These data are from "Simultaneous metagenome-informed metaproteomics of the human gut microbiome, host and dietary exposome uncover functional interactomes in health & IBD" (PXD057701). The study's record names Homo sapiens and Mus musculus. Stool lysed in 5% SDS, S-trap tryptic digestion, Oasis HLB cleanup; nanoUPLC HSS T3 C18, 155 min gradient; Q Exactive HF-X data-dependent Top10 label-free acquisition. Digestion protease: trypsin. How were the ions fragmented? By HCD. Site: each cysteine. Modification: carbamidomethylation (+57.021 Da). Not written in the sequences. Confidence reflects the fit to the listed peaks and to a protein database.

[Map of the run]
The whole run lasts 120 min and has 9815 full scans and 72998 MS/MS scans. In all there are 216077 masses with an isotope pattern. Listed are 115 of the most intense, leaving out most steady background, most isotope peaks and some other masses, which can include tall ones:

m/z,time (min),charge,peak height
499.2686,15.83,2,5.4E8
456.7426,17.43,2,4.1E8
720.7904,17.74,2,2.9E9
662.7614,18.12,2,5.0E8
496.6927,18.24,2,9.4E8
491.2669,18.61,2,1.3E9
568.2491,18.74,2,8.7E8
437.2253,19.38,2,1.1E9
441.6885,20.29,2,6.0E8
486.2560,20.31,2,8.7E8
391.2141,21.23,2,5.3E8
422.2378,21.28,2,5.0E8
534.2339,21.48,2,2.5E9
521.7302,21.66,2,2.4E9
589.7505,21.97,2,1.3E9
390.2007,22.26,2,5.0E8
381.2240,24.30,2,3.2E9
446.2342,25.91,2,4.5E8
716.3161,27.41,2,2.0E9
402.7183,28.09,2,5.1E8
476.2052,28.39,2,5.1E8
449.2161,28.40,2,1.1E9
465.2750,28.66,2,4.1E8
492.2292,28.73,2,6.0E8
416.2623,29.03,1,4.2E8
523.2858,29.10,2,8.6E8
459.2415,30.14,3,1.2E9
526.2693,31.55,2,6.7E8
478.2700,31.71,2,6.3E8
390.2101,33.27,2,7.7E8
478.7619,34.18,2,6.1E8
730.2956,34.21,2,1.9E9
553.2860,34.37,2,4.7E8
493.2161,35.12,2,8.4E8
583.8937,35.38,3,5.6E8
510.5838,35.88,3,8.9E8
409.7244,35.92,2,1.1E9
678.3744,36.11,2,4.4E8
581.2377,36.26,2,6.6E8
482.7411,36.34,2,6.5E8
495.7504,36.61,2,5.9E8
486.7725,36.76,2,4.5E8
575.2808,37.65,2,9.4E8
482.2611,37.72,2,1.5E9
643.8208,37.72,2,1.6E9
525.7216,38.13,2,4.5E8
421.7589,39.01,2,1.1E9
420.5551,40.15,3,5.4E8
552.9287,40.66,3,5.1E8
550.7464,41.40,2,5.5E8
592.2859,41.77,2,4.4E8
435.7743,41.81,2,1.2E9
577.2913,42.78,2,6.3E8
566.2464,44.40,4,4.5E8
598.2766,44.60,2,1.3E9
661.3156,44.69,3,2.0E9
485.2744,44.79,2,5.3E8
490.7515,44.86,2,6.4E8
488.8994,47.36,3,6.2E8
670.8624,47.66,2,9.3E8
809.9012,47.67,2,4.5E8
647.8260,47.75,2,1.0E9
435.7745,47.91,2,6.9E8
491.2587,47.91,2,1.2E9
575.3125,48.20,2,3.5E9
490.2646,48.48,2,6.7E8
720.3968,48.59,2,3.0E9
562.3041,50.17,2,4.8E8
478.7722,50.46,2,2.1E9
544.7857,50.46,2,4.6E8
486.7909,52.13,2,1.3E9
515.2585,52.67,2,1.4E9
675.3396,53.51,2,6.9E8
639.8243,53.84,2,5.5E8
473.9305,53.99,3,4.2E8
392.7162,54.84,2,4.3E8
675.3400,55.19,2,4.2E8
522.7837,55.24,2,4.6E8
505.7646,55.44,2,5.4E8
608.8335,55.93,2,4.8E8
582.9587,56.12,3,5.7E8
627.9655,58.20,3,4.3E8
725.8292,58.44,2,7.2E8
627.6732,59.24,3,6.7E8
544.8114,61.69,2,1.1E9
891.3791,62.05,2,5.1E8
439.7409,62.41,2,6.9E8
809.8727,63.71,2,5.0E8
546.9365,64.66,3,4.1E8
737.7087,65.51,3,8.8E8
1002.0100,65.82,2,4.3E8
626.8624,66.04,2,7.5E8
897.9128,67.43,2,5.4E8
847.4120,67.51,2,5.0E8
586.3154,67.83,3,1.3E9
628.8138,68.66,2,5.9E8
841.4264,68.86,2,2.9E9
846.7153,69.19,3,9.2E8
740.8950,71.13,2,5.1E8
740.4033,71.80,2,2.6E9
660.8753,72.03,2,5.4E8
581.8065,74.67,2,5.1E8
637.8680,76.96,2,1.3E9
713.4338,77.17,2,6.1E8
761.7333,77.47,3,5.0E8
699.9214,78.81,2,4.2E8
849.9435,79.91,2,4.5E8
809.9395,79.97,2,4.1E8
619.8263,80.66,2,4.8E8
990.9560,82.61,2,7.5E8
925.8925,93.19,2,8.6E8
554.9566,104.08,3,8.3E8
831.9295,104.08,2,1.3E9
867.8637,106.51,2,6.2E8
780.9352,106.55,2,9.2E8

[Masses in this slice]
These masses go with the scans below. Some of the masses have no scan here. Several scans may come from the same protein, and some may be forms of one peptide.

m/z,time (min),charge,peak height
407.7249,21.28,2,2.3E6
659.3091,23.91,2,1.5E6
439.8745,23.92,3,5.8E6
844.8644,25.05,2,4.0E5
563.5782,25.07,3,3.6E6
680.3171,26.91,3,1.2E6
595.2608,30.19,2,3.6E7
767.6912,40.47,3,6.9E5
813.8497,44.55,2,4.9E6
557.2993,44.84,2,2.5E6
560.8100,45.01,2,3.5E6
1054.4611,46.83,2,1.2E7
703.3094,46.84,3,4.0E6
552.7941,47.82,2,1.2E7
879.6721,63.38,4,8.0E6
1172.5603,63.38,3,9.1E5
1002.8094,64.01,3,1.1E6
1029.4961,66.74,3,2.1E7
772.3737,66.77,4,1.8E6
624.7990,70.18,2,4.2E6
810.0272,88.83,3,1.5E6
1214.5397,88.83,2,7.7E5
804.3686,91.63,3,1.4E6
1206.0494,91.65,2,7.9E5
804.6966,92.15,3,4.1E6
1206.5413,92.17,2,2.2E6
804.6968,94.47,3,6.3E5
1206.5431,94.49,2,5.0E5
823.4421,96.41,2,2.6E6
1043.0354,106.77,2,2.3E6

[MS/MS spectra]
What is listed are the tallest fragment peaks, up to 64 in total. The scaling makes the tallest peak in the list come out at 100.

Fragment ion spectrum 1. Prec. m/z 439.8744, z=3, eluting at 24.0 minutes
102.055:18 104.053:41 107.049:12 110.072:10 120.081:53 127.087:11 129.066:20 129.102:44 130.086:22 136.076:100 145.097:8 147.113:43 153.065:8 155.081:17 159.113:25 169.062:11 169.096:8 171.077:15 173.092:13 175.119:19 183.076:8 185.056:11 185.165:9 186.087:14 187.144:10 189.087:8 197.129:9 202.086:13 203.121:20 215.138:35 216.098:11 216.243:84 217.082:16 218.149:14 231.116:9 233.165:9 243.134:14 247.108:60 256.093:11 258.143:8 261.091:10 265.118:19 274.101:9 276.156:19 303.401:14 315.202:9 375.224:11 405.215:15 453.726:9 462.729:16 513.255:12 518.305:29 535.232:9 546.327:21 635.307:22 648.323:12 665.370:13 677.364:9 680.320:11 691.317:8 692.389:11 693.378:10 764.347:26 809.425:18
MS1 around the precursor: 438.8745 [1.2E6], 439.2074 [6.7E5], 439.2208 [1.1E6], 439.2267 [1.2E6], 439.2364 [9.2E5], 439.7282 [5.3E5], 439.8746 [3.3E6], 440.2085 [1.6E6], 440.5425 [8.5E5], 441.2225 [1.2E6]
Candidate sequences:
* EYTDGSFTNRK | near certain, 99%
Protein: Ceruloplasmin (Cp, Q61147, Mus musculus)
Marked peaks: 102.06 -> a1 | 120.08 -> imm F | 129.10 -> y1-H2O | 130.09 -> y1-NH3 | 136.08 -> imm Y | 147.11 -> y1 | 256.09 -> int(TDG-H2O) | 265.12 -> a2 | 274.10 -> int(TDG) | 405.22 -> y7++ | 453.73 -> y8-H2O++ | 462.73 -> y8++ | 513.26 -> y9++ | 518.31 -> y4 | 665.37 -> y5 | 809.43 -> y7

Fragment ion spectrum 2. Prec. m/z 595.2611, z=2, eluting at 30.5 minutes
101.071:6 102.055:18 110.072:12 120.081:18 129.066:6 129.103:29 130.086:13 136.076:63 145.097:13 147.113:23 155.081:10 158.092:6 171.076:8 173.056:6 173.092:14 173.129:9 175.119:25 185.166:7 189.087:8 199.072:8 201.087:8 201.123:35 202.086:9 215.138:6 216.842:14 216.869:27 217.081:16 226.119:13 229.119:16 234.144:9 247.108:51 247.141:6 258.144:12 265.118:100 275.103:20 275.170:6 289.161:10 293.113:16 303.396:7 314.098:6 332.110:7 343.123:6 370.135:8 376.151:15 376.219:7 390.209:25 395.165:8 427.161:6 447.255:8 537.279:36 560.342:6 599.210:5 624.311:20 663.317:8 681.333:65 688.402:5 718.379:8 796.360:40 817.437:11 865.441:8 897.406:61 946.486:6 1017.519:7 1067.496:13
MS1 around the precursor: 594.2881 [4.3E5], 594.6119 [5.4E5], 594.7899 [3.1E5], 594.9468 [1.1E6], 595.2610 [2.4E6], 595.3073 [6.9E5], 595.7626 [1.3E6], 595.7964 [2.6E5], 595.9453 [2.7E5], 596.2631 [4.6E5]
Relative to scan 1, this peptide measures about 128.09 Da lighter. Moved by the same mass: scan 1's y4 to 390.21 (y3 here), y5 to 537.28 (y4 here), y7 to 681.33 (y6 here).
Candidate sequences:
* EYTDGSFTNR | near certain, 99%
Protein: Ceruloplasmin (Cp, Q61147, Mus musculus)
Marked peaks: 102.06 -> a1 | 120.08 -> imm F | 136.08 -> imm Y | 158.09 -> y1-NH3 | 173.06 -> int(DG) | 175.12 -> y1 | 189.09 -> int(TD-CO) | 199.07 -> int(TD-H2O) | 217.08 -> int(TD) | 265.12 -> a2 | 275.10 -> b2-H2O | 289.16 -> y2 | 293.11 -> b2 | 376.15 -> b3-H2O | 390.21 -> y3 | 537.28 -> y4 | 624.31 -> y5 | 663.32 -> y6-H2O | 681.33 -> y6 | 796.36 -> y7 | 897.41 -> y8

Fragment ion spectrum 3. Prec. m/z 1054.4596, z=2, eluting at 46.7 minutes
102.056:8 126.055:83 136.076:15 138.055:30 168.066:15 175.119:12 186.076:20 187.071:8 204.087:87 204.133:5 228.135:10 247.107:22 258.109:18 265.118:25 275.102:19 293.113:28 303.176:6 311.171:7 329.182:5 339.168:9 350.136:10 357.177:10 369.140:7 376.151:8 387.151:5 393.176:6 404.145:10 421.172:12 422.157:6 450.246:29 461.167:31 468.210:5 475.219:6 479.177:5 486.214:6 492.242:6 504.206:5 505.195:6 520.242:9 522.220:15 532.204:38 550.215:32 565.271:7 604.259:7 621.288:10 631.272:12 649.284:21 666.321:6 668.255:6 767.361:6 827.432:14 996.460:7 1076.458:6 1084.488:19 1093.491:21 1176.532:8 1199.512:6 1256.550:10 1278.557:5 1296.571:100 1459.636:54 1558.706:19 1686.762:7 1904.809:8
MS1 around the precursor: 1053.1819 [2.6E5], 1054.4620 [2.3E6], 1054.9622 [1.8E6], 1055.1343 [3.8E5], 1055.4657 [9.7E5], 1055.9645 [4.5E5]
Candidate sequences:
* EYEGAVYPDN[HexNAc]TTDFQR | very likely, 90%
Protein: Ceruloplasmin (Cp, Q61147, Mus musculus)
Marked peaks: 102.06 -> a1 | 136.08 -> imm Y | 175.12 -> y1 | 187.07 -> int(EG) | 228.14 -> int(GAV) | 258.11 -> int(EGA) | 265.12 -> a2 | 275.10 -> b2-H2O | 293.11 -> b2 | 303.18 -> y2 | 350.14 -> int(YEG) | 357.18 -> int(EGAV) | 376.15 -> int(YPD) | 404.15 -> b3-H2O | 421.17 -> int(YEGA) | 422.16 -> b3 | 450.25 -> y3 | 461.17 -> b4-H2O | 475.22 -> int(VYPD) | 479.18 -> b4 | 522.22 -> a5 | 532.20 -> b5-H2O | 550.22 -> b5 | 565.27 -> y4 | 621.29 -> a6 | 631.27 -> b6-H2O | 649.28 -> b6 | 666.32 -> y5 | 767.36 -> y6 | 1084.49 -> y7 | 1199.51 -> y8 | 1278.56 -> y9-H2O | 1296.57 -> y9 | 1459.64 -> y10 | 1558.71 -> y11 | 1686.76 -> y13

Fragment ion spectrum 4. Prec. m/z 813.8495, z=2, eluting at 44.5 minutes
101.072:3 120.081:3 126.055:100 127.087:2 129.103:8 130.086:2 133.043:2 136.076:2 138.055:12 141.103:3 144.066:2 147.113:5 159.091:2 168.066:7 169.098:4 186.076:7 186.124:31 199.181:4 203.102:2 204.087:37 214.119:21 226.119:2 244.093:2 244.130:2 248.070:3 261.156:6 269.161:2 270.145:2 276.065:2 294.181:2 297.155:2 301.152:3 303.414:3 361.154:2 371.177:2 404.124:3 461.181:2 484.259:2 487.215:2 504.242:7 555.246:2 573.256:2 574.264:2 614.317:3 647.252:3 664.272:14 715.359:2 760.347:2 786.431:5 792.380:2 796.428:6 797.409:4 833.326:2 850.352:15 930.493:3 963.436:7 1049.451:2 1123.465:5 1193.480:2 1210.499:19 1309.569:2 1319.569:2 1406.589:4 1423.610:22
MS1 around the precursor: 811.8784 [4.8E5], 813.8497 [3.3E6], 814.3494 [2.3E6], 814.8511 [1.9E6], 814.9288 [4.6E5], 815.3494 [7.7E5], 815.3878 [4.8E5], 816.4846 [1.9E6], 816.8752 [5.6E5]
Candidate sequences:
* N[HexNAc]VSCLWCNENK | very likely, 90%
Protein: Pituitary tumor-transforming gene 1 protein-interacting protein (Pttg1ip, Q8R143, Mus musculus)
Marked peaks: 129.10 -> y1-H2O | 130.09 -> y1-NH3 | 133.04 -> imm C(cam) | 147.11 -> y1 | 159.09 -> imm W | 244.13 -> y2-NH3 | 261.16 -> y2 | 361.15 -> int(SCL) | 404.12 -> int(CNE) | 487.22 -> y4-NH3 | 504.24 -> y4 | 647.25 -> y5-NH3 | 833.33 -> y6-NH3 | 850.35 -> y6 | 1123.47 -> b7 | 1193.48 -> y9-NH3 | 1210.50 -> y9 | 1309.57 -> y10

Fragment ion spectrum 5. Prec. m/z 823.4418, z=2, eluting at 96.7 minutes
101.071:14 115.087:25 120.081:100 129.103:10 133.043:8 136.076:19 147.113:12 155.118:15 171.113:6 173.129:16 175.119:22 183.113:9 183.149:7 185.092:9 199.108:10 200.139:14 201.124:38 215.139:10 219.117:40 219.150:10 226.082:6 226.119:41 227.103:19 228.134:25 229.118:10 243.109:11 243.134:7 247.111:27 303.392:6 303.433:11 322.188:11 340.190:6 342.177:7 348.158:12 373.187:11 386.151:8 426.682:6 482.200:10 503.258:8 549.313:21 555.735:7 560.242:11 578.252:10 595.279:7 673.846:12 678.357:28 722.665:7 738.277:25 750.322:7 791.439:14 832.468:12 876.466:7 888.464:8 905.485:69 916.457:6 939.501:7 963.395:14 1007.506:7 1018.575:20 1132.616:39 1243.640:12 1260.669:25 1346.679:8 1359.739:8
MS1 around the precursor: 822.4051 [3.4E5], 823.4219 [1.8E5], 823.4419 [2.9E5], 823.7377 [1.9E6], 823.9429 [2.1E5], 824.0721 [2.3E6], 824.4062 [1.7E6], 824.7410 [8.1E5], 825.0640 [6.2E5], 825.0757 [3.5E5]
Candidate sequences: no reliable match
Several fragments fit a peptide of similar m/z: M[Oxidation]VTTECPQFVQNINIENLFR (3+), giving 175.12 -> y1 | 247.11 -> b2 | 322.19 -> y2 | 348.16 -> b3 | 549.31 -> y4 | 578.25 -> b5 | 678.36 -> y5 | 738.28 -> b6 | 791.44 -> y6 | 905.49 -> y7 | 963.40 -> b8 | 1132.62 -> y9 | 1260.67 -> y10 | 1359.74 -> y11

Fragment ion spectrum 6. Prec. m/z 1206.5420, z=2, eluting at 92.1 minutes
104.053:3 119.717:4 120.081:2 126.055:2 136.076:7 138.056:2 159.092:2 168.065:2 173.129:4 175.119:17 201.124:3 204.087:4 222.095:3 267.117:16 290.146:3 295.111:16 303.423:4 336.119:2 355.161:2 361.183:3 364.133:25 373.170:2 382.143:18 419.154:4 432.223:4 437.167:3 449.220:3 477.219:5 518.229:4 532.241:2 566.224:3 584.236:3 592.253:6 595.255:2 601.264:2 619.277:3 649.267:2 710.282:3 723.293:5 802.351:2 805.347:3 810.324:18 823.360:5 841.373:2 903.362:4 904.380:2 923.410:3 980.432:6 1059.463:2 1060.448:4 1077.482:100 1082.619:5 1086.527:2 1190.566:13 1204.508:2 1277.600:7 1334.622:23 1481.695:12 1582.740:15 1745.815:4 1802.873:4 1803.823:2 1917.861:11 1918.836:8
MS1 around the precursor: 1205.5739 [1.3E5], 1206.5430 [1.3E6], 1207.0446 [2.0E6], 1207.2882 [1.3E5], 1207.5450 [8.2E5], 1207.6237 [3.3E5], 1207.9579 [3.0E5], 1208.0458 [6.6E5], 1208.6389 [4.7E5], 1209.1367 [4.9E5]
Candidate sequences:
* MYSIN[Deamidated]GYTFGSLPGLSMCAADR | very likely, 90%
Protein: Ceruloplasmin (Cp, Q61147, Mus musculus)
Marked peaks: 104.05 -> imm M | 120.08 -> imm F | 136.08 -> imm Y | 173.13 -> int(SI-CO) | 175.12 -> y1 | 201.12 -> int(SI) | 267.12 -> a2 | 290.15 -> y2 | 295.11 -> b2 | 336.12 -> int(N[Deamidated]GY) | 361.18 -> y3 | 364.13 -> b3-H2O | 373.17 -> int(SIN[Deamidated]G) | 382.14 -> b3 | 432.22 -> y4 | 437.17 -> int(N[Deamidated]GYT) | 477.22 -> b4-H2O | 592.25 -> y5 | 649.27 -> b6-H2O | 723.29 -> y6 | 810.32 -> y7 | 923.41 -> y8 | 980.43 -> y9 | 1060.45 -> b9-H2O | 1077.48 -> y10 | 1190.57 -> y11 | 1204.51 -> b11-H2O | 1277.60 -> y12 | 1334.62 -> y13 | 1481.70 -> y14 | 1582.74 -> y15 | 1745.82 -> y16 | 1917.86 -> y18

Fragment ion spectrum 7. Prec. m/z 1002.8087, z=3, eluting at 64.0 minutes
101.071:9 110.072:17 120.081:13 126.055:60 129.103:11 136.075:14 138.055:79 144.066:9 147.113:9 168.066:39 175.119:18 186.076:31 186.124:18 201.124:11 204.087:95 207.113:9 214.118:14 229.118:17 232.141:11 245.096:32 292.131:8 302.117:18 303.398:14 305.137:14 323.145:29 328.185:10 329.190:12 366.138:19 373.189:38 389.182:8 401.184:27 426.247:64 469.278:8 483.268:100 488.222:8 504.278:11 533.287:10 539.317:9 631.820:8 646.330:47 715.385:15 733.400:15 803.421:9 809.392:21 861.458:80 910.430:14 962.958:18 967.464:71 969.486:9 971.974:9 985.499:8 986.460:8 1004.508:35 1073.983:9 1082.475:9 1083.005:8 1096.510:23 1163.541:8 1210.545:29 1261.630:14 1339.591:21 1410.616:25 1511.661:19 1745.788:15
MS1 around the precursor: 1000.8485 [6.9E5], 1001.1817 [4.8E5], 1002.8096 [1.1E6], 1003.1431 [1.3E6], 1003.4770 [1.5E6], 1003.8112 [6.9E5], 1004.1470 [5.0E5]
Candidate sequences:
* GQHPLSIQPM[Oxidation]GVSFTAENEGTYYGPPGR | near certain, 99%
Protein: Ceruloplasmin (Cp, Q61147, Mus musculus)
Marked peaks: 101.07 -> imm Q | 110.07 -> imm H | 120.08 -> imm F | 136.08 -> imm Y | 175.12 -> y1 | 201.12 -> int(LS) | 232.14 -> y2 | 245.10 -> int(PM[Oxidation]) | 302.12 -> int(PM[Oxidation]G) | 305.14 -> b3-H2O | 323.15 -> b3 | 329.19 -> y3 | 401.18 -> int(PM[Oxidation]GV) | 426.25 -> y4 | 483.27 -> y5 | 533.29 -> b5 | 539.32 -> int(PLSIQ) | 646.33 -> y6 | 715.39 -> b7-H2O | 733.40 -> b7 | 809.39 -> y7 | 861.46 -> b8 | 910.43 -> y8 | 967.46 -> y9 | 1096.51 -> y10 | 1210.55 -> y11 | 1261.63 -> b12 | 1339.59 -> y12 | 1410.62 -> y13 | 1511.66 -> y14 | 1745.79 -> y16

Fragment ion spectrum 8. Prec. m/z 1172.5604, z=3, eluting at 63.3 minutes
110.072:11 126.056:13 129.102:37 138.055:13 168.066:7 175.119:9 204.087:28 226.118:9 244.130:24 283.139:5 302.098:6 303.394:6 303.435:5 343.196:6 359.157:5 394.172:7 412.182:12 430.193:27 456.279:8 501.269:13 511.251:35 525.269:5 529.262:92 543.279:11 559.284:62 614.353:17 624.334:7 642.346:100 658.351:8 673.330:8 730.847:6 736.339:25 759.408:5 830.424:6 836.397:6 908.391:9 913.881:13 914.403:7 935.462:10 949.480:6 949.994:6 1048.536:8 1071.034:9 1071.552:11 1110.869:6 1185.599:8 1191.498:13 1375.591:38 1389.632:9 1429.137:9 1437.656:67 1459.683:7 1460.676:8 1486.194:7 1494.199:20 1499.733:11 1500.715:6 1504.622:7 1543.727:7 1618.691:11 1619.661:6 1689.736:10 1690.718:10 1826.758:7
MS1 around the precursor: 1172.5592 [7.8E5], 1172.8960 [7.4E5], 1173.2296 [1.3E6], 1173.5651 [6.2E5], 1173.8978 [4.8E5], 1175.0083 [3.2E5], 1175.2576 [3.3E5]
Candidate sequences:
* ADDKVLPGQQYVYVLHANEPSPGEGDSNCVTR | very likely, 90%
Protein: Ceruloplasmin (Cp, Q61147, Mus musculus)
Marked peaks: 110.07 -> imm H | 175.12 -> y1 | 244.13 -> int(DK) | 283.14 -> int(PGQ) | 302.10 -> b3 | 343.20 -> int(DKV) | 359.16 -> int(DDK) | 412.18 -> b4-H2O | 430.19 -> b4 | 456.28 -> int(DKVL) | 501.27 -> a5 | 511.25 -> b5-H2O | 525.27 -> int(YVYV) | 529.26 -> b5 | 614.35 -> a6 | 624.33 -> b6-H2O | 642.35 -> b6 | 673.33 -> int(PGQQYV) | 730.85 -> b13-NH3++ | 736.34 -> y6 | 908.39 -> y8 | 913.88 -> y17++ | 949.48 -> b17++ | 1071.03 -> b19++ | 1191.50 -> y11 | 1375.59 -> y13 | 1429.14 -> y26-NH3++ | 1437.66 -> y26++ | 1494.20 -> y27++ | 1504.62 -> y14 | 1543.73 -> y28++ | 1618.69 -> y15 | 1689.74 -> y16 | 1826.76 -> y17

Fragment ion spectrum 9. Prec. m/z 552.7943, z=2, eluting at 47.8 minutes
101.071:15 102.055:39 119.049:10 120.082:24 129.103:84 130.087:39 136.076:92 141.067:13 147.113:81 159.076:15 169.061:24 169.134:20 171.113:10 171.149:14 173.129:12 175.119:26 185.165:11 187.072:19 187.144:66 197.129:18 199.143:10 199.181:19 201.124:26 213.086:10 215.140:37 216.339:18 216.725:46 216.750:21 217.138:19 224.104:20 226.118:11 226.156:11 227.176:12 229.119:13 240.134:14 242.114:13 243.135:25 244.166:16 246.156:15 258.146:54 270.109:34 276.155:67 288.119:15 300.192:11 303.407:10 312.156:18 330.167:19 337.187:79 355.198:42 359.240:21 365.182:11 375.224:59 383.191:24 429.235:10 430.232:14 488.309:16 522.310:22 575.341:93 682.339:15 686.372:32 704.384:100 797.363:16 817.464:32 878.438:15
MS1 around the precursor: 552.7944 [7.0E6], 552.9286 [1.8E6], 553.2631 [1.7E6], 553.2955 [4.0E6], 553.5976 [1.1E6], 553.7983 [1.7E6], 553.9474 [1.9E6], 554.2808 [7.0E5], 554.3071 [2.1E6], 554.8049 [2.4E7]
Candidate sequences:
* EGTLESIVEK | near certain, 99%
Protein: Resistin-like gamma (Retnlg, Q8K426, Mus musculus)
Marked peaks: 102.06 -> a1 | 129.10 -> y1-H2O | 130.09 -> y1-NH3 | 147.11 -> y1 | 159.08 -> a2 | 169.06 -> b2-H2O | 173.13 -> int(SI-CO) | 187.07 -> b2 | 187.14 -> int(TL-CO) | 197.13 -> int(TL-H2O) | 201.12 -> int(SI) | 215.14 -> int(TL) | 229.12 -> int(VE) | 243.14 -> int(LE) | 258.15 -> y2-H2O | 270.11 -> b3-H2O | 276.16 -> y2 | 288.12 -> b3 | 300.19 -> int(SIV) | 312.16 -> int(LES-H2O) | 330.17 -> int(LES) | 375.22 -> y3 | 383.19 -> b4-H2O | 429.24 -> int(ESIV) | 488.31 -> y4 | 575.34 -> y5 | 686.37 -> y6-H2O | 704.38 -> y6 | 817.46 -> y7

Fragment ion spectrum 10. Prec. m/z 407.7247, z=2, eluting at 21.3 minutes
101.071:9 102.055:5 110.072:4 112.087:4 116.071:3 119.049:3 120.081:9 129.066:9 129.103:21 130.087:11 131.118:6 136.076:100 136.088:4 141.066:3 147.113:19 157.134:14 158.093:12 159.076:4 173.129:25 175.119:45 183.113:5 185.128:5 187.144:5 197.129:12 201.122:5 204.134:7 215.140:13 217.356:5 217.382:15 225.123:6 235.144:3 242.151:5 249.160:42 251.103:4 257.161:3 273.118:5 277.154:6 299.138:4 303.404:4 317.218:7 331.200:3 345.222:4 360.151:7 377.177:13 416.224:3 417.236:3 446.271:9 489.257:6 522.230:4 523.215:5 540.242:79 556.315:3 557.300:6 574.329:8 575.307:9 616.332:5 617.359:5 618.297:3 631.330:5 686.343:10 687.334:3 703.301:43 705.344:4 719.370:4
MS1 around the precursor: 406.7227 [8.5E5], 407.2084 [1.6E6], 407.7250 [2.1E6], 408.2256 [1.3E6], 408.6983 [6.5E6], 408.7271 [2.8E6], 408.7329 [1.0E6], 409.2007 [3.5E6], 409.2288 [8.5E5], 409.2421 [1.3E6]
Candidate sequences: unassigned

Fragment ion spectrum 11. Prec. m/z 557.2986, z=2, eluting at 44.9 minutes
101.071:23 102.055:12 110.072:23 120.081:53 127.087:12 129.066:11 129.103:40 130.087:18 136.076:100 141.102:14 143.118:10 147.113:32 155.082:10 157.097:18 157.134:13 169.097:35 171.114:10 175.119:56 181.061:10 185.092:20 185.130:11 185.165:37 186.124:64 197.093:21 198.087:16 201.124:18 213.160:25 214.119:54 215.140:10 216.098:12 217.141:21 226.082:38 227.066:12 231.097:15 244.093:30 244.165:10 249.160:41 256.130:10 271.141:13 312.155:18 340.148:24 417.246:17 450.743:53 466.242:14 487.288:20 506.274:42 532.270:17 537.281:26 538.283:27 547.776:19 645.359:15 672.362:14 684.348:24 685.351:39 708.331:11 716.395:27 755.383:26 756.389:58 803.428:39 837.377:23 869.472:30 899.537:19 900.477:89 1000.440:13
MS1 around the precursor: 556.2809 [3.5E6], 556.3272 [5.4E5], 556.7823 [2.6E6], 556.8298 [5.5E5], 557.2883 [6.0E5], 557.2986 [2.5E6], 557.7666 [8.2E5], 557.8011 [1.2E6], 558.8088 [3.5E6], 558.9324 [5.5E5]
Candidate sequences:
* VNPSALDLER | near certain, 99%
Protein: Transmembrane channel-like protein 5 (Tmc5, Q32NZ6, Mus musculus)
Marked peaks: 102.06 -> imm E | 175.12 -> y1 | 186.12 -> a2 | 197.09 -> b2-NH3 | 214.12 -> b2 | 256.13 -> int(PSA) | 417.25 -> y3 | 450.74 -> y8++ | 532.27 -> y4 | 645.36 -> y5 | 716.40 -> y6 | 803.43 -> y7 | 900.48 -> y8
Probable co-eluting peptide: QDIAFAYQR (2+), giving 244.09 -> b2 | 466.24 -> y3 | 537.28 -> y4 | 684.35 -> y5 | 755.38 -> y6

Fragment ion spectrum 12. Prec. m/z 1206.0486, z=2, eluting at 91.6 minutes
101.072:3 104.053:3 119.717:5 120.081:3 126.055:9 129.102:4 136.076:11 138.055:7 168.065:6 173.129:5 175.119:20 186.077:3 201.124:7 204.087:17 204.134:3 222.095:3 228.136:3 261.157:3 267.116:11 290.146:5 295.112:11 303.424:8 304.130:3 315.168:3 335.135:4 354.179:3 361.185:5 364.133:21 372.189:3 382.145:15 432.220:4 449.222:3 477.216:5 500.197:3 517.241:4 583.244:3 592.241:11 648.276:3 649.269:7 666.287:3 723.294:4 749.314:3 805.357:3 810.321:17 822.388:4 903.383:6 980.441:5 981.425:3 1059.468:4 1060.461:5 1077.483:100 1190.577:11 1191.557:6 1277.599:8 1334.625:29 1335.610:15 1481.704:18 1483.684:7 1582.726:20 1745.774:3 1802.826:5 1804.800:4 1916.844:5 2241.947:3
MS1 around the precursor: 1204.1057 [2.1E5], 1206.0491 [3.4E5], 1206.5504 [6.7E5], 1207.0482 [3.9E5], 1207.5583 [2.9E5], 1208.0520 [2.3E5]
Compared with scan 6, the neutral mass is about 0.99 Da lighter. Shared peaks include that scan's y5, y6, y7, y9, y11, y12, y14 and y15. Moved by the same mass: scan 6's y18 to 1916.84.
Candidate sequences:
* MYSINGYTFGSLPGLSMCAADR | near certain, 99%
Protein: Ceruloplasmin (Cp, Q61147, Mus musculus)
Marked peaks: 104.05 -> imm M | 120.08 -> imm F | 136.08 -> imm Y | 173.13 -> int(SI-CO) | 175.12 -> y1 | 201.12 -> int(SI) | 228.14 -> int(IN) | 267.12 -> a2 | 290.15 -> y2 | 295.11 -> b2 | 315.17 -> int(SIN) | 335.14 -> int(NGY) | 361.19 -> y3 | 364.13 -> b3-H2O | 372.19 -> int(SING) | 382.15 -> b3 | 432.22 -> y4 | 477.22 -> b4-H2O | 592.24 -> y5 | 648.28 -> b6-H2O | 649.27 -> b6-NH3 | 666.29 -> b6 | 723.29 -> y6 | 810.32 -> y7 | 980.44 -> y9 | 1059.47 -> b9-H2O | 1060.46 -> b9-NH3 | 1077.48 -> b9 | 1190.58 -> y11 | 1277.60 -> y12 | 1334.63 -> b12 | 1481.70 -> y14 | 1582.73 -> y15 | 1745.77 -> y16 | 1802.83 -> y17 | 1916.84 -> y18

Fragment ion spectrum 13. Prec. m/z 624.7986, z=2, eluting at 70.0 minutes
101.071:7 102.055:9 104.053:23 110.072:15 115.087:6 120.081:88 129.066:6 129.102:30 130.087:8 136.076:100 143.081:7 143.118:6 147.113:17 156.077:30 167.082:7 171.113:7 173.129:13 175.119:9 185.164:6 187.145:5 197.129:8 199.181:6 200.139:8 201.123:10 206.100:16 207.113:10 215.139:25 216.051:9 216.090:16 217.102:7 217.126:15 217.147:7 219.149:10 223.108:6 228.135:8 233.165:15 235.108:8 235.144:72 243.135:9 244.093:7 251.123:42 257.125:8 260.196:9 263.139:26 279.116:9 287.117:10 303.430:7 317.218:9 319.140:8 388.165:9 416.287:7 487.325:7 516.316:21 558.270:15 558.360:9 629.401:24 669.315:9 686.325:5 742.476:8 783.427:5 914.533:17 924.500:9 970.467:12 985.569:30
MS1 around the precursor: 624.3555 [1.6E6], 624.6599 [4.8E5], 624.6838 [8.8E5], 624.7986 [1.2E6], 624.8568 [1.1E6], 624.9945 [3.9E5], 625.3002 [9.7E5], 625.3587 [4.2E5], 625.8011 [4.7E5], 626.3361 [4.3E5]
Candidate sequences:
* MFGNLQGLTMH | very likely, 85%
* other | long shot, 15%
Protein: Ceruloplasmin (Cp, Q61147, Mus musculus)
Marked peaks: 101.07 -> imm Q | 104.05 -> imm M | 110.07 -> imm H | 120.08 -> imm F | 156.08 -> y1 | 251.12 -> a2 | 279.12 -> b2 | 287.12 -> y2 | 319.14 -> int(FGN) | 388.17 -> y3 | 558.27 -> y5 | 686.33 -> y6

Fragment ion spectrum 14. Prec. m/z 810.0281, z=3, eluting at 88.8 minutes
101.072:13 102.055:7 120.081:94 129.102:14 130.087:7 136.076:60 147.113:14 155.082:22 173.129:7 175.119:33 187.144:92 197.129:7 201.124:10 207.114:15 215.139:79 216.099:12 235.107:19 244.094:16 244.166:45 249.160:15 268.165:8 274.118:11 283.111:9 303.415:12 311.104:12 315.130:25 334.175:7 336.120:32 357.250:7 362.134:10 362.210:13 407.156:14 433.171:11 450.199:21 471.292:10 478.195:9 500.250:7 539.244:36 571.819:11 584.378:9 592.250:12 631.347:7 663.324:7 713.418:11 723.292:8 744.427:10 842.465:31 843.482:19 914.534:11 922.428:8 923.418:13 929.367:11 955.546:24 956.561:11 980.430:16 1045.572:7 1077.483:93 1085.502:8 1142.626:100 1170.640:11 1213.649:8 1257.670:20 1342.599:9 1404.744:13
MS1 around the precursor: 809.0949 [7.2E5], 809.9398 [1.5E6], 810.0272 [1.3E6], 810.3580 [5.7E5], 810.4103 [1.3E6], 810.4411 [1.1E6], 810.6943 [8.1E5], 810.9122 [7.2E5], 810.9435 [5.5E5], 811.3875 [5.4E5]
Relative to scan 6, this peptide measures about 15.99 Da heavier. The peaks in common include scan 6's y1, y5, y6, y9 and y10. Moved by the same mass: scan 6's b2 to 311.10.
Candidate sequences:
* M[Oxidation]YSIN[Deamidated]GYTFGSLPGLSMCAADR | very likely, 85%
* other | long shot, 15%
Protein: Ceruloplasmin (Cp, Q61147, Mus musculus)
Marked peaks: 120.08 -> imm F | 136.08 -> imm Y | 175.12 -> y1 | 268.17 -> int(LPG) | 283.11 -> a2 | 311.10 -> b2 | 336.12 -> int(N[Deamidated]GY) | 539.24 -> y10++ | 592.25 -> y5 | 723.29 -> y6 | 929.37 -> b8-H2O | 980.43 -> y9 | 1077.48 -> y10

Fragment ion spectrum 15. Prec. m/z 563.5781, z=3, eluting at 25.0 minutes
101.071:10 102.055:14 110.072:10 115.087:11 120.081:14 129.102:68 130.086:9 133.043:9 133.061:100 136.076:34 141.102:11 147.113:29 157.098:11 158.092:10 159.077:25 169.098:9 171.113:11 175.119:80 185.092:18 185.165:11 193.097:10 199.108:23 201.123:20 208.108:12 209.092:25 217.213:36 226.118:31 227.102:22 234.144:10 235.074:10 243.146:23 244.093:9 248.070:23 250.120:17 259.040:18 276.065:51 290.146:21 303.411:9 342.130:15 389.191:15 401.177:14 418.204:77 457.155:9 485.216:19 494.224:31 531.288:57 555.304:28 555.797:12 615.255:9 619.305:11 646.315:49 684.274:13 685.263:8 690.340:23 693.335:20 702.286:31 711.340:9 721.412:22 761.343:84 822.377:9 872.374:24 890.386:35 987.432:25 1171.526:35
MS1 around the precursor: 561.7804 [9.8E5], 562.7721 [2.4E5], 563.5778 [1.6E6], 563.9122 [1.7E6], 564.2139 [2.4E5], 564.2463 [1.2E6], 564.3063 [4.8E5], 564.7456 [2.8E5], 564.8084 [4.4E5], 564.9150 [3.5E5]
Candidate sequences:
* DCNKPSPEDN[Deamidated]IQDR | near certain, 99%
Protein: Ceruloplasmin (Cp, Q61147, Mus musculus)
Marked peaks: 101.07 -> imm Q | 102.06 -> imm E | 133.04 -> imm C(cam) | 157.10 -> int(PS-CO) | 158.09 -> y1-NH3 | 175.12 -> y1 | 185.09 -> int(PS) | 199.11 -> int(PE-CO) | 209.09 -> int(PE-H2O) | 227.10 -> int(PE) | 243.15 -> int(NK) | 244.09 -> int(QD) | 248.07 -> a2 | 276.07 -> b2 | 290.15 -> y2 | 342.13 -> int(PED) | 401.18 -> y3-NH3 | 418.20 -> y3 | 457.16 -> int(PEDN[Deamidated]) | 485.22 -> y8-H2O++ | 494.22 -> y8++ | 531.29 -> y4 | 615.26 -> b5 | 646.32 -> y5 | 684.27 -> b6-H2O | 685.26 -> b6-NH3 | 702.29 -> b6 | 761.34 -> y6 | 872.37 -> y7-H2O | 890.39 -> y7 | 987.43 -> y8 | 1171.53 -> y10

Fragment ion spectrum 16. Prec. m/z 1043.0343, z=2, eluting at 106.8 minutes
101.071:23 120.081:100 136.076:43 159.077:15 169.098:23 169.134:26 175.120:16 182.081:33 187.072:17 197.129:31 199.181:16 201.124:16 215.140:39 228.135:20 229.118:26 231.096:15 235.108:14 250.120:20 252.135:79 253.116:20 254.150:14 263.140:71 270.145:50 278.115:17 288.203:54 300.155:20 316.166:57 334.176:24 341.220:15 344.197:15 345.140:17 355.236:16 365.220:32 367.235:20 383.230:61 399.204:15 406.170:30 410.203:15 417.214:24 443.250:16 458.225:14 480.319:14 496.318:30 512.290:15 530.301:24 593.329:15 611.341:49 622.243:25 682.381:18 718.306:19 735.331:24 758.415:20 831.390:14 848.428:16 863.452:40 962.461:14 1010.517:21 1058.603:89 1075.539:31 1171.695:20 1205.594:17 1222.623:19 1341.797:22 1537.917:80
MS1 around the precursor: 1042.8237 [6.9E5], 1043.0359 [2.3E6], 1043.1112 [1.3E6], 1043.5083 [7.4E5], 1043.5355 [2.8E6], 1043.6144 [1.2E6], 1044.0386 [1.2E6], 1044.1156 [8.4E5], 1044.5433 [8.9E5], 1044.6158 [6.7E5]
Candidate sequences:
* NYQTDIINLFPATLIDAY | near certain, 99%
Protein: Ceruloplasmin (Cp, Q61147, Mus musculus)
Marked peaks: 101.07 -> imm Q | 120.08 -> imm F | 136.08 -> imm Y | 182.08 -> y1 | 235.11 -> y2-H2O | 250.12 -> a2 | 252.14 -> int(PAT-H2O) | 253.12 -> y2 | 270.15 -> int(PAT) | 278.12 -> b2 | 300.16 -> int(IDA) | 316.17 -> int(FPA) | 341.22 -> int(IIN) | 345.14 -> int(QTD) | 383.23 -> int(PATL) | 406.17 -> b3 | 417.21 -> int(FPAT) | 443.25 -> int(TDII) | 458.23 -> int(QTDI) | 611.34 -> int(PATLID) | 622.24 -> b5 | 718.31 -> b6-NH3 | 735.33 -> b6 | 831.39 -> b7-NH3 | 848.43 -> b7 | 863.45 -> y8 | 962.46 -> b8 | 1010.52 -> y9 | 1075.54 -> b9 | 1205.59 -> b10-NH3 | 1222.62 -> b10

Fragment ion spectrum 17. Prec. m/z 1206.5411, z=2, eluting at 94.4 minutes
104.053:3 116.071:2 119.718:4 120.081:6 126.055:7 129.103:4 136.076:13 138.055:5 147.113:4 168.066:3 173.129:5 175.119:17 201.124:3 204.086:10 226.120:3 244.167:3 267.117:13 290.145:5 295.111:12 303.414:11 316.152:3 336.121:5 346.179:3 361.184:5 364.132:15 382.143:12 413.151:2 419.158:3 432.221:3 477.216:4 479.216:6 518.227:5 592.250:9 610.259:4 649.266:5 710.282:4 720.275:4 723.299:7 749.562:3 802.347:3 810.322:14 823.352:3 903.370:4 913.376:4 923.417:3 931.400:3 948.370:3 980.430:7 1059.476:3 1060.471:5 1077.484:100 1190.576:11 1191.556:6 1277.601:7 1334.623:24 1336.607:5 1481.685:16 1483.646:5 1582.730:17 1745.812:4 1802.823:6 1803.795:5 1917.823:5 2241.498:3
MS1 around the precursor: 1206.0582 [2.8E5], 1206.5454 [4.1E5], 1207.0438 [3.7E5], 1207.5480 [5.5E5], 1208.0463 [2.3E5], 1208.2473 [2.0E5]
The same precursor as scan 6, but 2 min later. Recurring here: scan 6's y10, y11, y12, y13, y14, y15, y16 and y18.
Candidate sequences:
* MYSIN[Deamidated]GYTFGSLPGLSMCAADR | near certain, 99%
Protein: Ceruloplasmin (Cp, Q61147, Mus musculus)
Marked peaks: 104.05 -> imm M | 120.08 -> imm F | 136.08 -> imm Y | 173.13 -> int(SI-CO) | 175.12 -> y1 | 201.12 -> int(SI) | 267.12 -> a2 | 290.15 -> y2 | 295.11 -> b2 | 316.15 -> int(SIN[Deamidated]) | 336.12 -> int(N[Deamidated]GY) | 361.18 -> y3 | 364.13 -> b3-H2O | 382.14 -> b3 | 432.22 -> y4 | 477.22 -> b4-H2O | 479.22 -> int(YSIN[Deamidated]) | 592.25 -> y5 | 610.26 -> b5 | 649.27 -> b6-H2O | 723.30 -> y6 | 810.32 -> y7 | 913.38 -> b8-H2O | 923.42 -> y8 | 931.40 -> b8 | 980.43 -> y9 | 1059.48 -> y20++ | 1060.47 -> y10-NH3 | 1077.48 -> y10 | 1190.58 -> y11 | 1277.60 -> y12 | 1334.62 -> y13 | 1481.69 -> y14 | 1582.73 -> y15 | 1745.81 -> y16 | 1802.82 -> y17 | 1803.80 -> b17-NH3 | 1917.82 -> y18

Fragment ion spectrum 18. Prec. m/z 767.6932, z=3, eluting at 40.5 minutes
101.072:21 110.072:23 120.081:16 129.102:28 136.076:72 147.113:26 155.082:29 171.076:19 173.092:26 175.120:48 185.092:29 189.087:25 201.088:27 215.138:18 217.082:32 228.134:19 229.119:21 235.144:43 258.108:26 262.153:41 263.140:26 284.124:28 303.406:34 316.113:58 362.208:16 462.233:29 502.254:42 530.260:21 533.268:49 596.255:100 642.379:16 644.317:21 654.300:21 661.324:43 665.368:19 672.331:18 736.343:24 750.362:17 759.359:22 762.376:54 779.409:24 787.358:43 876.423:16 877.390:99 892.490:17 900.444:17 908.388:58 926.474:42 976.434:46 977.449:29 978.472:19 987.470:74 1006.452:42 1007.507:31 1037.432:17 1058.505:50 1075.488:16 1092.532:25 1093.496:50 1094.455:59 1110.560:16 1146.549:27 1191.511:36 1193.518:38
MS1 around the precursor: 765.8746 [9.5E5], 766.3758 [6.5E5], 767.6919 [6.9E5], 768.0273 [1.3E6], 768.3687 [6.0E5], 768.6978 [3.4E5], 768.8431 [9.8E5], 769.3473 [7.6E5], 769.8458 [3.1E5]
Against scan 8, this peptide measures about 1214.60 Da lighter. The peaks in common include scan 8's y1, y6, y8 and y11.
Candidate sequences:
* VYVLHANEPSPGEGDSNCVTR | very likely, 90%
Protein: Ceruloplasmin (Cp, Q61147, Mus musculus)
Marked peaks: 110.07 -> imm H | 136.08 -> imm Y | 175.12 -> y1 | 235.14 -> a2 | 263.14 -> b2 | 284.12 -> int(PGE) | 362.21 -> b3 | 596.26 -> y11++ | 736.34 -> y6 | 908.39 -> y8 | 926.47 -> b8 | 1037.43 -> y9 | 1094.46 -> y10 | 1110.56 -> b10 | 1191.51 -> y11

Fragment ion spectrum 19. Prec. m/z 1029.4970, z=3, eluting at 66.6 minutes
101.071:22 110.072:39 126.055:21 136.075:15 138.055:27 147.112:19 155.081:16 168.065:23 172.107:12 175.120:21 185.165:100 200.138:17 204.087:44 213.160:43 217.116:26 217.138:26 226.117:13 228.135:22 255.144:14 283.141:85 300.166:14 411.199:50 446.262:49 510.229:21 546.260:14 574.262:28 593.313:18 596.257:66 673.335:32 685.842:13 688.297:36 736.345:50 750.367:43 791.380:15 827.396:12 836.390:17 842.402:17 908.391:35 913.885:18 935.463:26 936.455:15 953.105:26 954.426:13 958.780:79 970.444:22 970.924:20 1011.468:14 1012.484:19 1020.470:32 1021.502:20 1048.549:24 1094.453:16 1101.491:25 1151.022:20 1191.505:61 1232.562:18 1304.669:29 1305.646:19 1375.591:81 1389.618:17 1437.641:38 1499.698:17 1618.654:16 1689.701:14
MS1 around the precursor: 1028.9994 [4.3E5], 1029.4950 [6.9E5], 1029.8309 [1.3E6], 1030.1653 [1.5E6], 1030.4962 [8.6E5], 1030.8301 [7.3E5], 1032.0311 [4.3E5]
Compared with scan 8, the neutral mass is about 429.19 Da lighter. Recurring here: scan 8's y1, y6, y8, y11, y13, y16, y17++ and y26++. Moved by the same mass: that scan's b6 to 213.16 (b2 here).
Candidate sequences:
* VLPGQQYVYVLHANEPSPGEGDSNCVTR | near certain, 99%
Protein: Ceruloplasmin (Cp, Q61147, Mus musculus)
Marked peaks: 101.07 -> imm Q | 110.07 -> imm H | 136.08 -> imm Y | 155.08 -> int(PG) | 175.12 -> y1 | 185.17 -> a2 | 213.16 -> b2 | 283.14 -> int(PGQ) | 411.20 -> int(PGQQ) | 574.26 -> int(PGQQY) | 596.26 -> y11++ | 673.34 -> int(PGQQYV) | 688.30 -> y13++ | 736.35 -> y6 | 908.39 -> y8 | 913.89 -> y17++ | 958.78 -> y26+++ | 970.44 -> y18++ | 1011.47 -> y19-NH3++ | 1048.55 -> b9 | 1094.45 -> y10 | 1101.49 -> y20++ | 1151.02 -> y21++ | 1191.51 -> y11 | 1232.56 -> y22++ | 1375.59 -> y13 | 1437.64 -> y26++ | 1618.65 -> y15 | 1689.70 -> y16

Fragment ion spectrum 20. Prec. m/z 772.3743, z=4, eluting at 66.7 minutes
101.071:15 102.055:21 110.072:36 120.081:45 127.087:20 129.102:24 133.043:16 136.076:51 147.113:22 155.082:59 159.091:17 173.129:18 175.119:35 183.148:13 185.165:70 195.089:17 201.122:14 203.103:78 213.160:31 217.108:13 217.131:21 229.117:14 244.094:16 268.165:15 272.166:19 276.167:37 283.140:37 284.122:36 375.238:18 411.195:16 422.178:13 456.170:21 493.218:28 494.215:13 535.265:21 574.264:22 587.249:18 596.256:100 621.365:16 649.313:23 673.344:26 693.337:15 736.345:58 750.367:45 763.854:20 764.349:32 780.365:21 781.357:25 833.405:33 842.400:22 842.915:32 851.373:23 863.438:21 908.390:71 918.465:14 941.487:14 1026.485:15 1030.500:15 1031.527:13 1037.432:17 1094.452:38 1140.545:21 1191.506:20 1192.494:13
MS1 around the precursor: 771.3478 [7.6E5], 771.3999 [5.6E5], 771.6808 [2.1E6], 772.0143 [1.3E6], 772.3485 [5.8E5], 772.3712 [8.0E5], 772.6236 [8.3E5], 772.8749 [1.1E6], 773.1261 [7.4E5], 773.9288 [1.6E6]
Same neutral mass as scan 19, in a different charge state and at about the same time. The peaks in common include scan 19's b2, y1, y6, y8, y10, y11 and y11++.
Candidate sequences:
* VLPGQQYVYVLHANEPSPGEGDSNCVTR | very likely, 90%
Protein: Ceruloplasmin (Cp, Q61147, Mus musculus)
Marked peaks: 101.07 -> imm Q | 102.06 -> imm E | 110.07 -> imm H | 133.04 -> imm C(cam) | 136.08 -> imm Y | 175.12 -> y1 | 185.17 -> a2 | 213.16 -> b2 | 244.09 -> int(GEG) | 276.17 -> y2 | 283.14 -> int(PGQ) | 284.12 -> int(PGE) | 375.24 -> y3 | 456.17 -> int(PGEGD) | 535.27 -> y4 | 574.26 -> int(PGQQY) | 587.25 -> y11-H2O++ | 596.26 -> y11++ | 649.31 -> y5 | 736.35 -> y6 | 851.37 -> y7 | 908.39 -> y8 | 1031.53 -> b9-NH3 | 1037.43 -> y9 | 1094.45 -> y10 | 1191.51 -> y11
Probable co-eluting peptide: GPIMLDEVECTGTESSLASCR (3+), giving 155.08 -> b2 | 268.17 -> b3 | 493.22 -> y4 | 693.34 -> y6 | 780.37 -> y7

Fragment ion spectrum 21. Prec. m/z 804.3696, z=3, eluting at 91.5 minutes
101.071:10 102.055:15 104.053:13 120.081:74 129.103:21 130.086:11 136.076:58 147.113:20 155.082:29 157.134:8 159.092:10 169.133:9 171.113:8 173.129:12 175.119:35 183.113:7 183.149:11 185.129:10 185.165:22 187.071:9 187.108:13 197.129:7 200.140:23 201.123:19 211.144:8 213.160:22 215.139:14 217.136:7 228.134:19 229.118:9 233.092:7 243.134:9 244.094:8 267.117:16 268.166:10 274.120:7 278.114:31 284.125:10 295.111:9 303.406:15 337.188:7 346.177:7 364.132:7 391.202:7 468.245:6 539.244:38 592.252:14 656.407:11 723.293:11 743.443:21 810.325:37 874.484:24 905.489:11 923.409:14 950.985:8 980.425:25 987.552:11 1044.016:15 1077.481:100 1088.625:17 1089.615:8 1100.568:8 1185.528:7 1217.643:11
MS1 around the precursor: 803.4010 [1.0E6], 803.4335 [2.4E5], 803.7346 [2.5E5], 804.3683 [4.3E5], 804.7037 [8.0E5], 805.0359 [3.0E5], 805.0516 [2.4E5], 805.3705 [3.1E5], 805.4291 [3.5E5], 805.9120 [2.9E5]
The same neutral mass as scan 12, at another charge and at about the same time. The peaks in common include that scan's b2, b9, y1, y5, y6, y7 and y9.
Candidate sequences:
* MYSINGYTFGSLPGLSMCAADR | very likely, 90%
Protein: Ceruloplasmin (Cp, Q61147, Mus musculus)
Marked peaks: 104.05 -> imm M | 120.08 -> imm F | 136.08 -> imm Y | 155.08 -> int(PG) | 171.11 -> int(GL) | 173.13 -> int(SI-CO) | 175.12 -> y1 | 183.11 -> int(SI-H2O) | 183.15 -> int(LP-CO) | 187.07 -> int(AD) | 200.14 -> int(IN-CO) | 201.12 -> int(SI) | 211.14 -> int(LP) | 228.13 -> int(IN) | 267.12 -> a2 | 268.17 -> int(LPG) | 295.11 -> b2 | 364.13 -> b3-H2O | 539.24 -> y10++ | 592.25 -> y5 | 723.29 -> y6 | 810.33 -> y7 | 923.41 -> y8 | 980.43 -> y9 | 1077.48 -> b9

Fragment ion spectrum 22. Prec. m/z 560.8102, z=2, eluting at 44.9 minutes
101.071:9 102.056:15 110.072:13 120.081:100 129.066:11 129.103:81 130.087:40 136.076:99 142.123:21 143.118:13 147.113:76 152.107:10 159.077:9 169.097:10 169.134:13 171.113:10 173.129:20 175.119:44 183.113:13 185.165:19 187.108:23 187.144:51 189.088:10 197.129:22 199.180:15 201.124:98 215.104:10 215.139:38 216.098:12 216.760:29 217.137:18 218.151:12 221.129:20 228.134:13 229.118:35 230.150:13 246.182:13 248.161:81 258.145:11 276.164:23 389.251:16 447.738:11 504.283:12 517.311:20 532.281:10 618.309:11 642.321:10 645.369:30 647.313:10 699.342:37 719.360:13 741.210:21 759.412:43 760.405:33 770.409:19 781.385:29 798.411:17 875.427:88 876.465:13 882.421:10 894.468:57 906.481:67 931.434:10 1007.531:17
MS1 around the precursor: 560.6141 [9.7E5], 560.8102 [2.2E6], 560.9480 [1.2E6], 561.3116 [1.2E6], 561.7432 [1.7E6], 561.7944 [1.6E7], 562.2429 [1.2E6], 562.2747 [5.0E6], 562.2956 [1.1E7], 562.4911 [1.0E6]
Candidate sequences:
* LTFNQQLTR | near certain, 99%
Protein: Transmembrane channel-like protein 5 (Tmc5, Q32NZ6, Mus musculus)
Marked peaks: 101.07 -> imm Q | 120.08 -> imm F | 175.12 -> y1 | 187.14 -> a2 | 197.13 -> b2-H2O | 215.14 -> b2 | 276.16 -> y2 | 389.25 -> y3 | 517.31 -> y4 | 645.37 -> y5 | 759.41 -> y6 | 906.48 -> y7 | 1007.53 -> y8

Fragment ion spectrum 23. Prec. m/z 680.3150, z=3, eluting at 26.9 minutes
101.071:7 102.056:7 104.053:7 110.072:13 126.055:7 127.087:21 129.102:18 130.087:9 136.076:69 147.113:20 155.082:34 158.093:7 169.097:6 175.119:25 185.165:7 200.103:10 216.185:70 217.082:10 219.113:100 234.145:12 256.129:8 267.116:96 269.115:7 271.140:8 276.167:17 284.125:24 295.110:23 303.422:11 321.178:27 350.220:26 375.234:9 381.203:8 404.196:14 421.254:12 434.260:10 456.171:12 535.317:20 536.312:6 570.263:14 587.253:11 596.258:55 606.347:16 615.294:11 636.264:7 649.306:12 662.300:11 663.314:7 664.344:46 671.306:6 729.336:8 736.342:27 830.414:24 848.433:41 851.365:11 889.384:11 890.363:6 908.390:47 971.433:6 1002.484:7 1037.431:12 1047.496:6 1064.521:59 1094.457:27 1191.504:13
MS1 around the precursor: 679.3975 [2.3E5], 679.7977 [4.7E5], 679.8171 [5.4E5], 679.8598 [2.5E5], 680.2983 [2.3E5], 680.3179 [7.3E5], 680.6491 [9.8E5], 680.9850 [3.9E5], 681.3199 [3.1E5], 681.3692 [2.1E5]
Against scan 18, the neutral mass is about 262.13 Da lighter. The peaks in common include scan 18's y1, y6, y8, y9, y10, y11 and y11++. Shifted by that mass: that scan's b8 to 664.34 (b6 here), b10 to 848.43 (b8 here).
Candidate sequences:
* VLHANEPSPGEGDSNCVTR | near certain, 99%
Protein: Ceruloplasmin (Cp, Q61147, Mus musculus)
Marked peaks: 102.06 -> imm E | 110.07 -> imm H | 158.09 -> y1-NH3 | 175.12 -> y1 | 185.17 -> a2 | 276.17 -> y2 | 284.13 -> int(PGE) | 350.22 -> b3 | 375.23 -> y3 | 381.20 -> b7++ | 421.25 -> b4 | 456.17 -> int(PGEGD) | 587.25 -> y11-H2O++ | 596.26 -> y11++ | 649.31 -> y5 | 664.34 -> b6 | 736.34 -> y6 | 830.41 -> b8-H2O | 848.43 -> b8 | 851.37 -> y7 | 908.39 -> y8 | 1037.43 -> y9 | 1094.46 -> y10 | 1191.50 -> y11

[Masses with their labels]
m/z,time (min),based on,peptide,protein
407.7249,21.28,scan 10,not assigned,-
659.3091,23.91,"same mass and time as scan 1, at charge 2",EYTDGSFTNRK,Cp
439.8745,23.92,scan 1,EYTDGSFTNRK,Cp
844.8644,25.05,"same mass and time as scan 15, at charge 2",DCNKPSPEDN[Deamidated]IQDR,Cp
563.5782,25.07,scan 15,DCNKPSPEDN[Deamidated]IQDR,Cp
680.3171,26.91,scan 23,VLHANEPSPGEGDSNCVTR,Cp
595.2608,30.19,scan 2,EYTDGSFTNR,Cp
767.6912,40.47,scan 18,VYVLHANEPSPGEGDSNCVTR,Cp
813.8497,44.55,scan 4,N[HexNAc]VSCLWCNENK,Pttg1ip
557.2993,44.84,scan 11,VNPSALDLER,Tmc5
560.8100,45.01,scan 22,LTFNQQLTR,Tmc5
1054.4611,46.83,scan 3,EYEGAVYPDN[HexNAc]TTDFQR,Cp
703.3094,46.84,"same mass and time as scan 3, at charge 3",EYEGAVYPDN[HexNAc]TTDFQR,Cp
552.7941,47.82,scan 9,EGTLESIVEK,Retnlg
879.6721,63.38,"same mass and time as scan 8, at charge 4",ADDKVLPGQQYVYVLHANEPSPGEGDSNCVTR,Cp
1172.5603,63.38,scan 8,ADDKVLPGQQYVYVLHANEPSPGEGDSNCVTR,Cp
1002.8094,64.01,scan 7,GQHPLSIQPM[Oxidation]GVSFTAENEGTYYGPPGR,Cp
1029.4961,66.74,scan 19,VLPGQQYVYVLHANEPSPGEGDSNCVTR,Cp
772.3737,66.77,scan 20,VLPGQQYVYVLHANEPSPGEGDSNCVTR,Cp
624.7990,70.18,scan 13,MFGNLQGLTMH,Cp
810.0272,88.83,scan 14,M[Oxidation]YSIN[Deamidated]GYTFGSLPGLSMCAADR,Cp
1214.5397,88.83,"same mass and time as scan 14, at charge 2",M[Oxidation]YSIN[Deamidated]GYTFGSLPGLSMCAADR,Cp
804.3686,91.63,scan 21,MYSINGYTFGSLPGLSMCAADR,Cp
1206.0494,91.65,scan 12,MYSINGYTFGSLPGLSMCAADR,Cp
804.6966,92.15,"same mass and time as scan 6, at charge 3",MYSIN[Deamidated]GYTFGSLPGLSMCAADR,Cp
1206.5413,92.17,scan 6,MYSIN[Deamidated]GYTFGSLPGLSMCAADR,Cp
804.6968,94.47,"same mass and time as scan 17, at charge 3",MYSIN[Deamidated]GYTFGSLPGLSMCAADR,Cp
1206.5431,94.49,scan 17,MYSIN[Deamidated]GYTFGSLPGLSMCAADR,Cp
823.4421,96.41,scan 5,not assigned,-
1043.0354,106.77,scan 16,NYQTDIINLFPATLIDAY,Cp

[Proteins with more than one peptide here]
- Scans 1, 2, 3, 6, 7, 8, 12, 13, 14, 15, 16, 17, 18, 19, 20, 21 and 23: 12 peptides of Ceruloplasmin (Cp, Q61147, Mus musculus). These scans cover residues 129-176, 258-279, 307-324, 355-368, 426-436, 468-495 and 960-970 of its 1061 residues.
- Scans 11 and 22: 2 peptides of Transmembrane channel-like protein 5 (Tmc5, Q32NZ6, Mus musculus). These scans cover residues 569-577 and 925-934 of its 967 residues.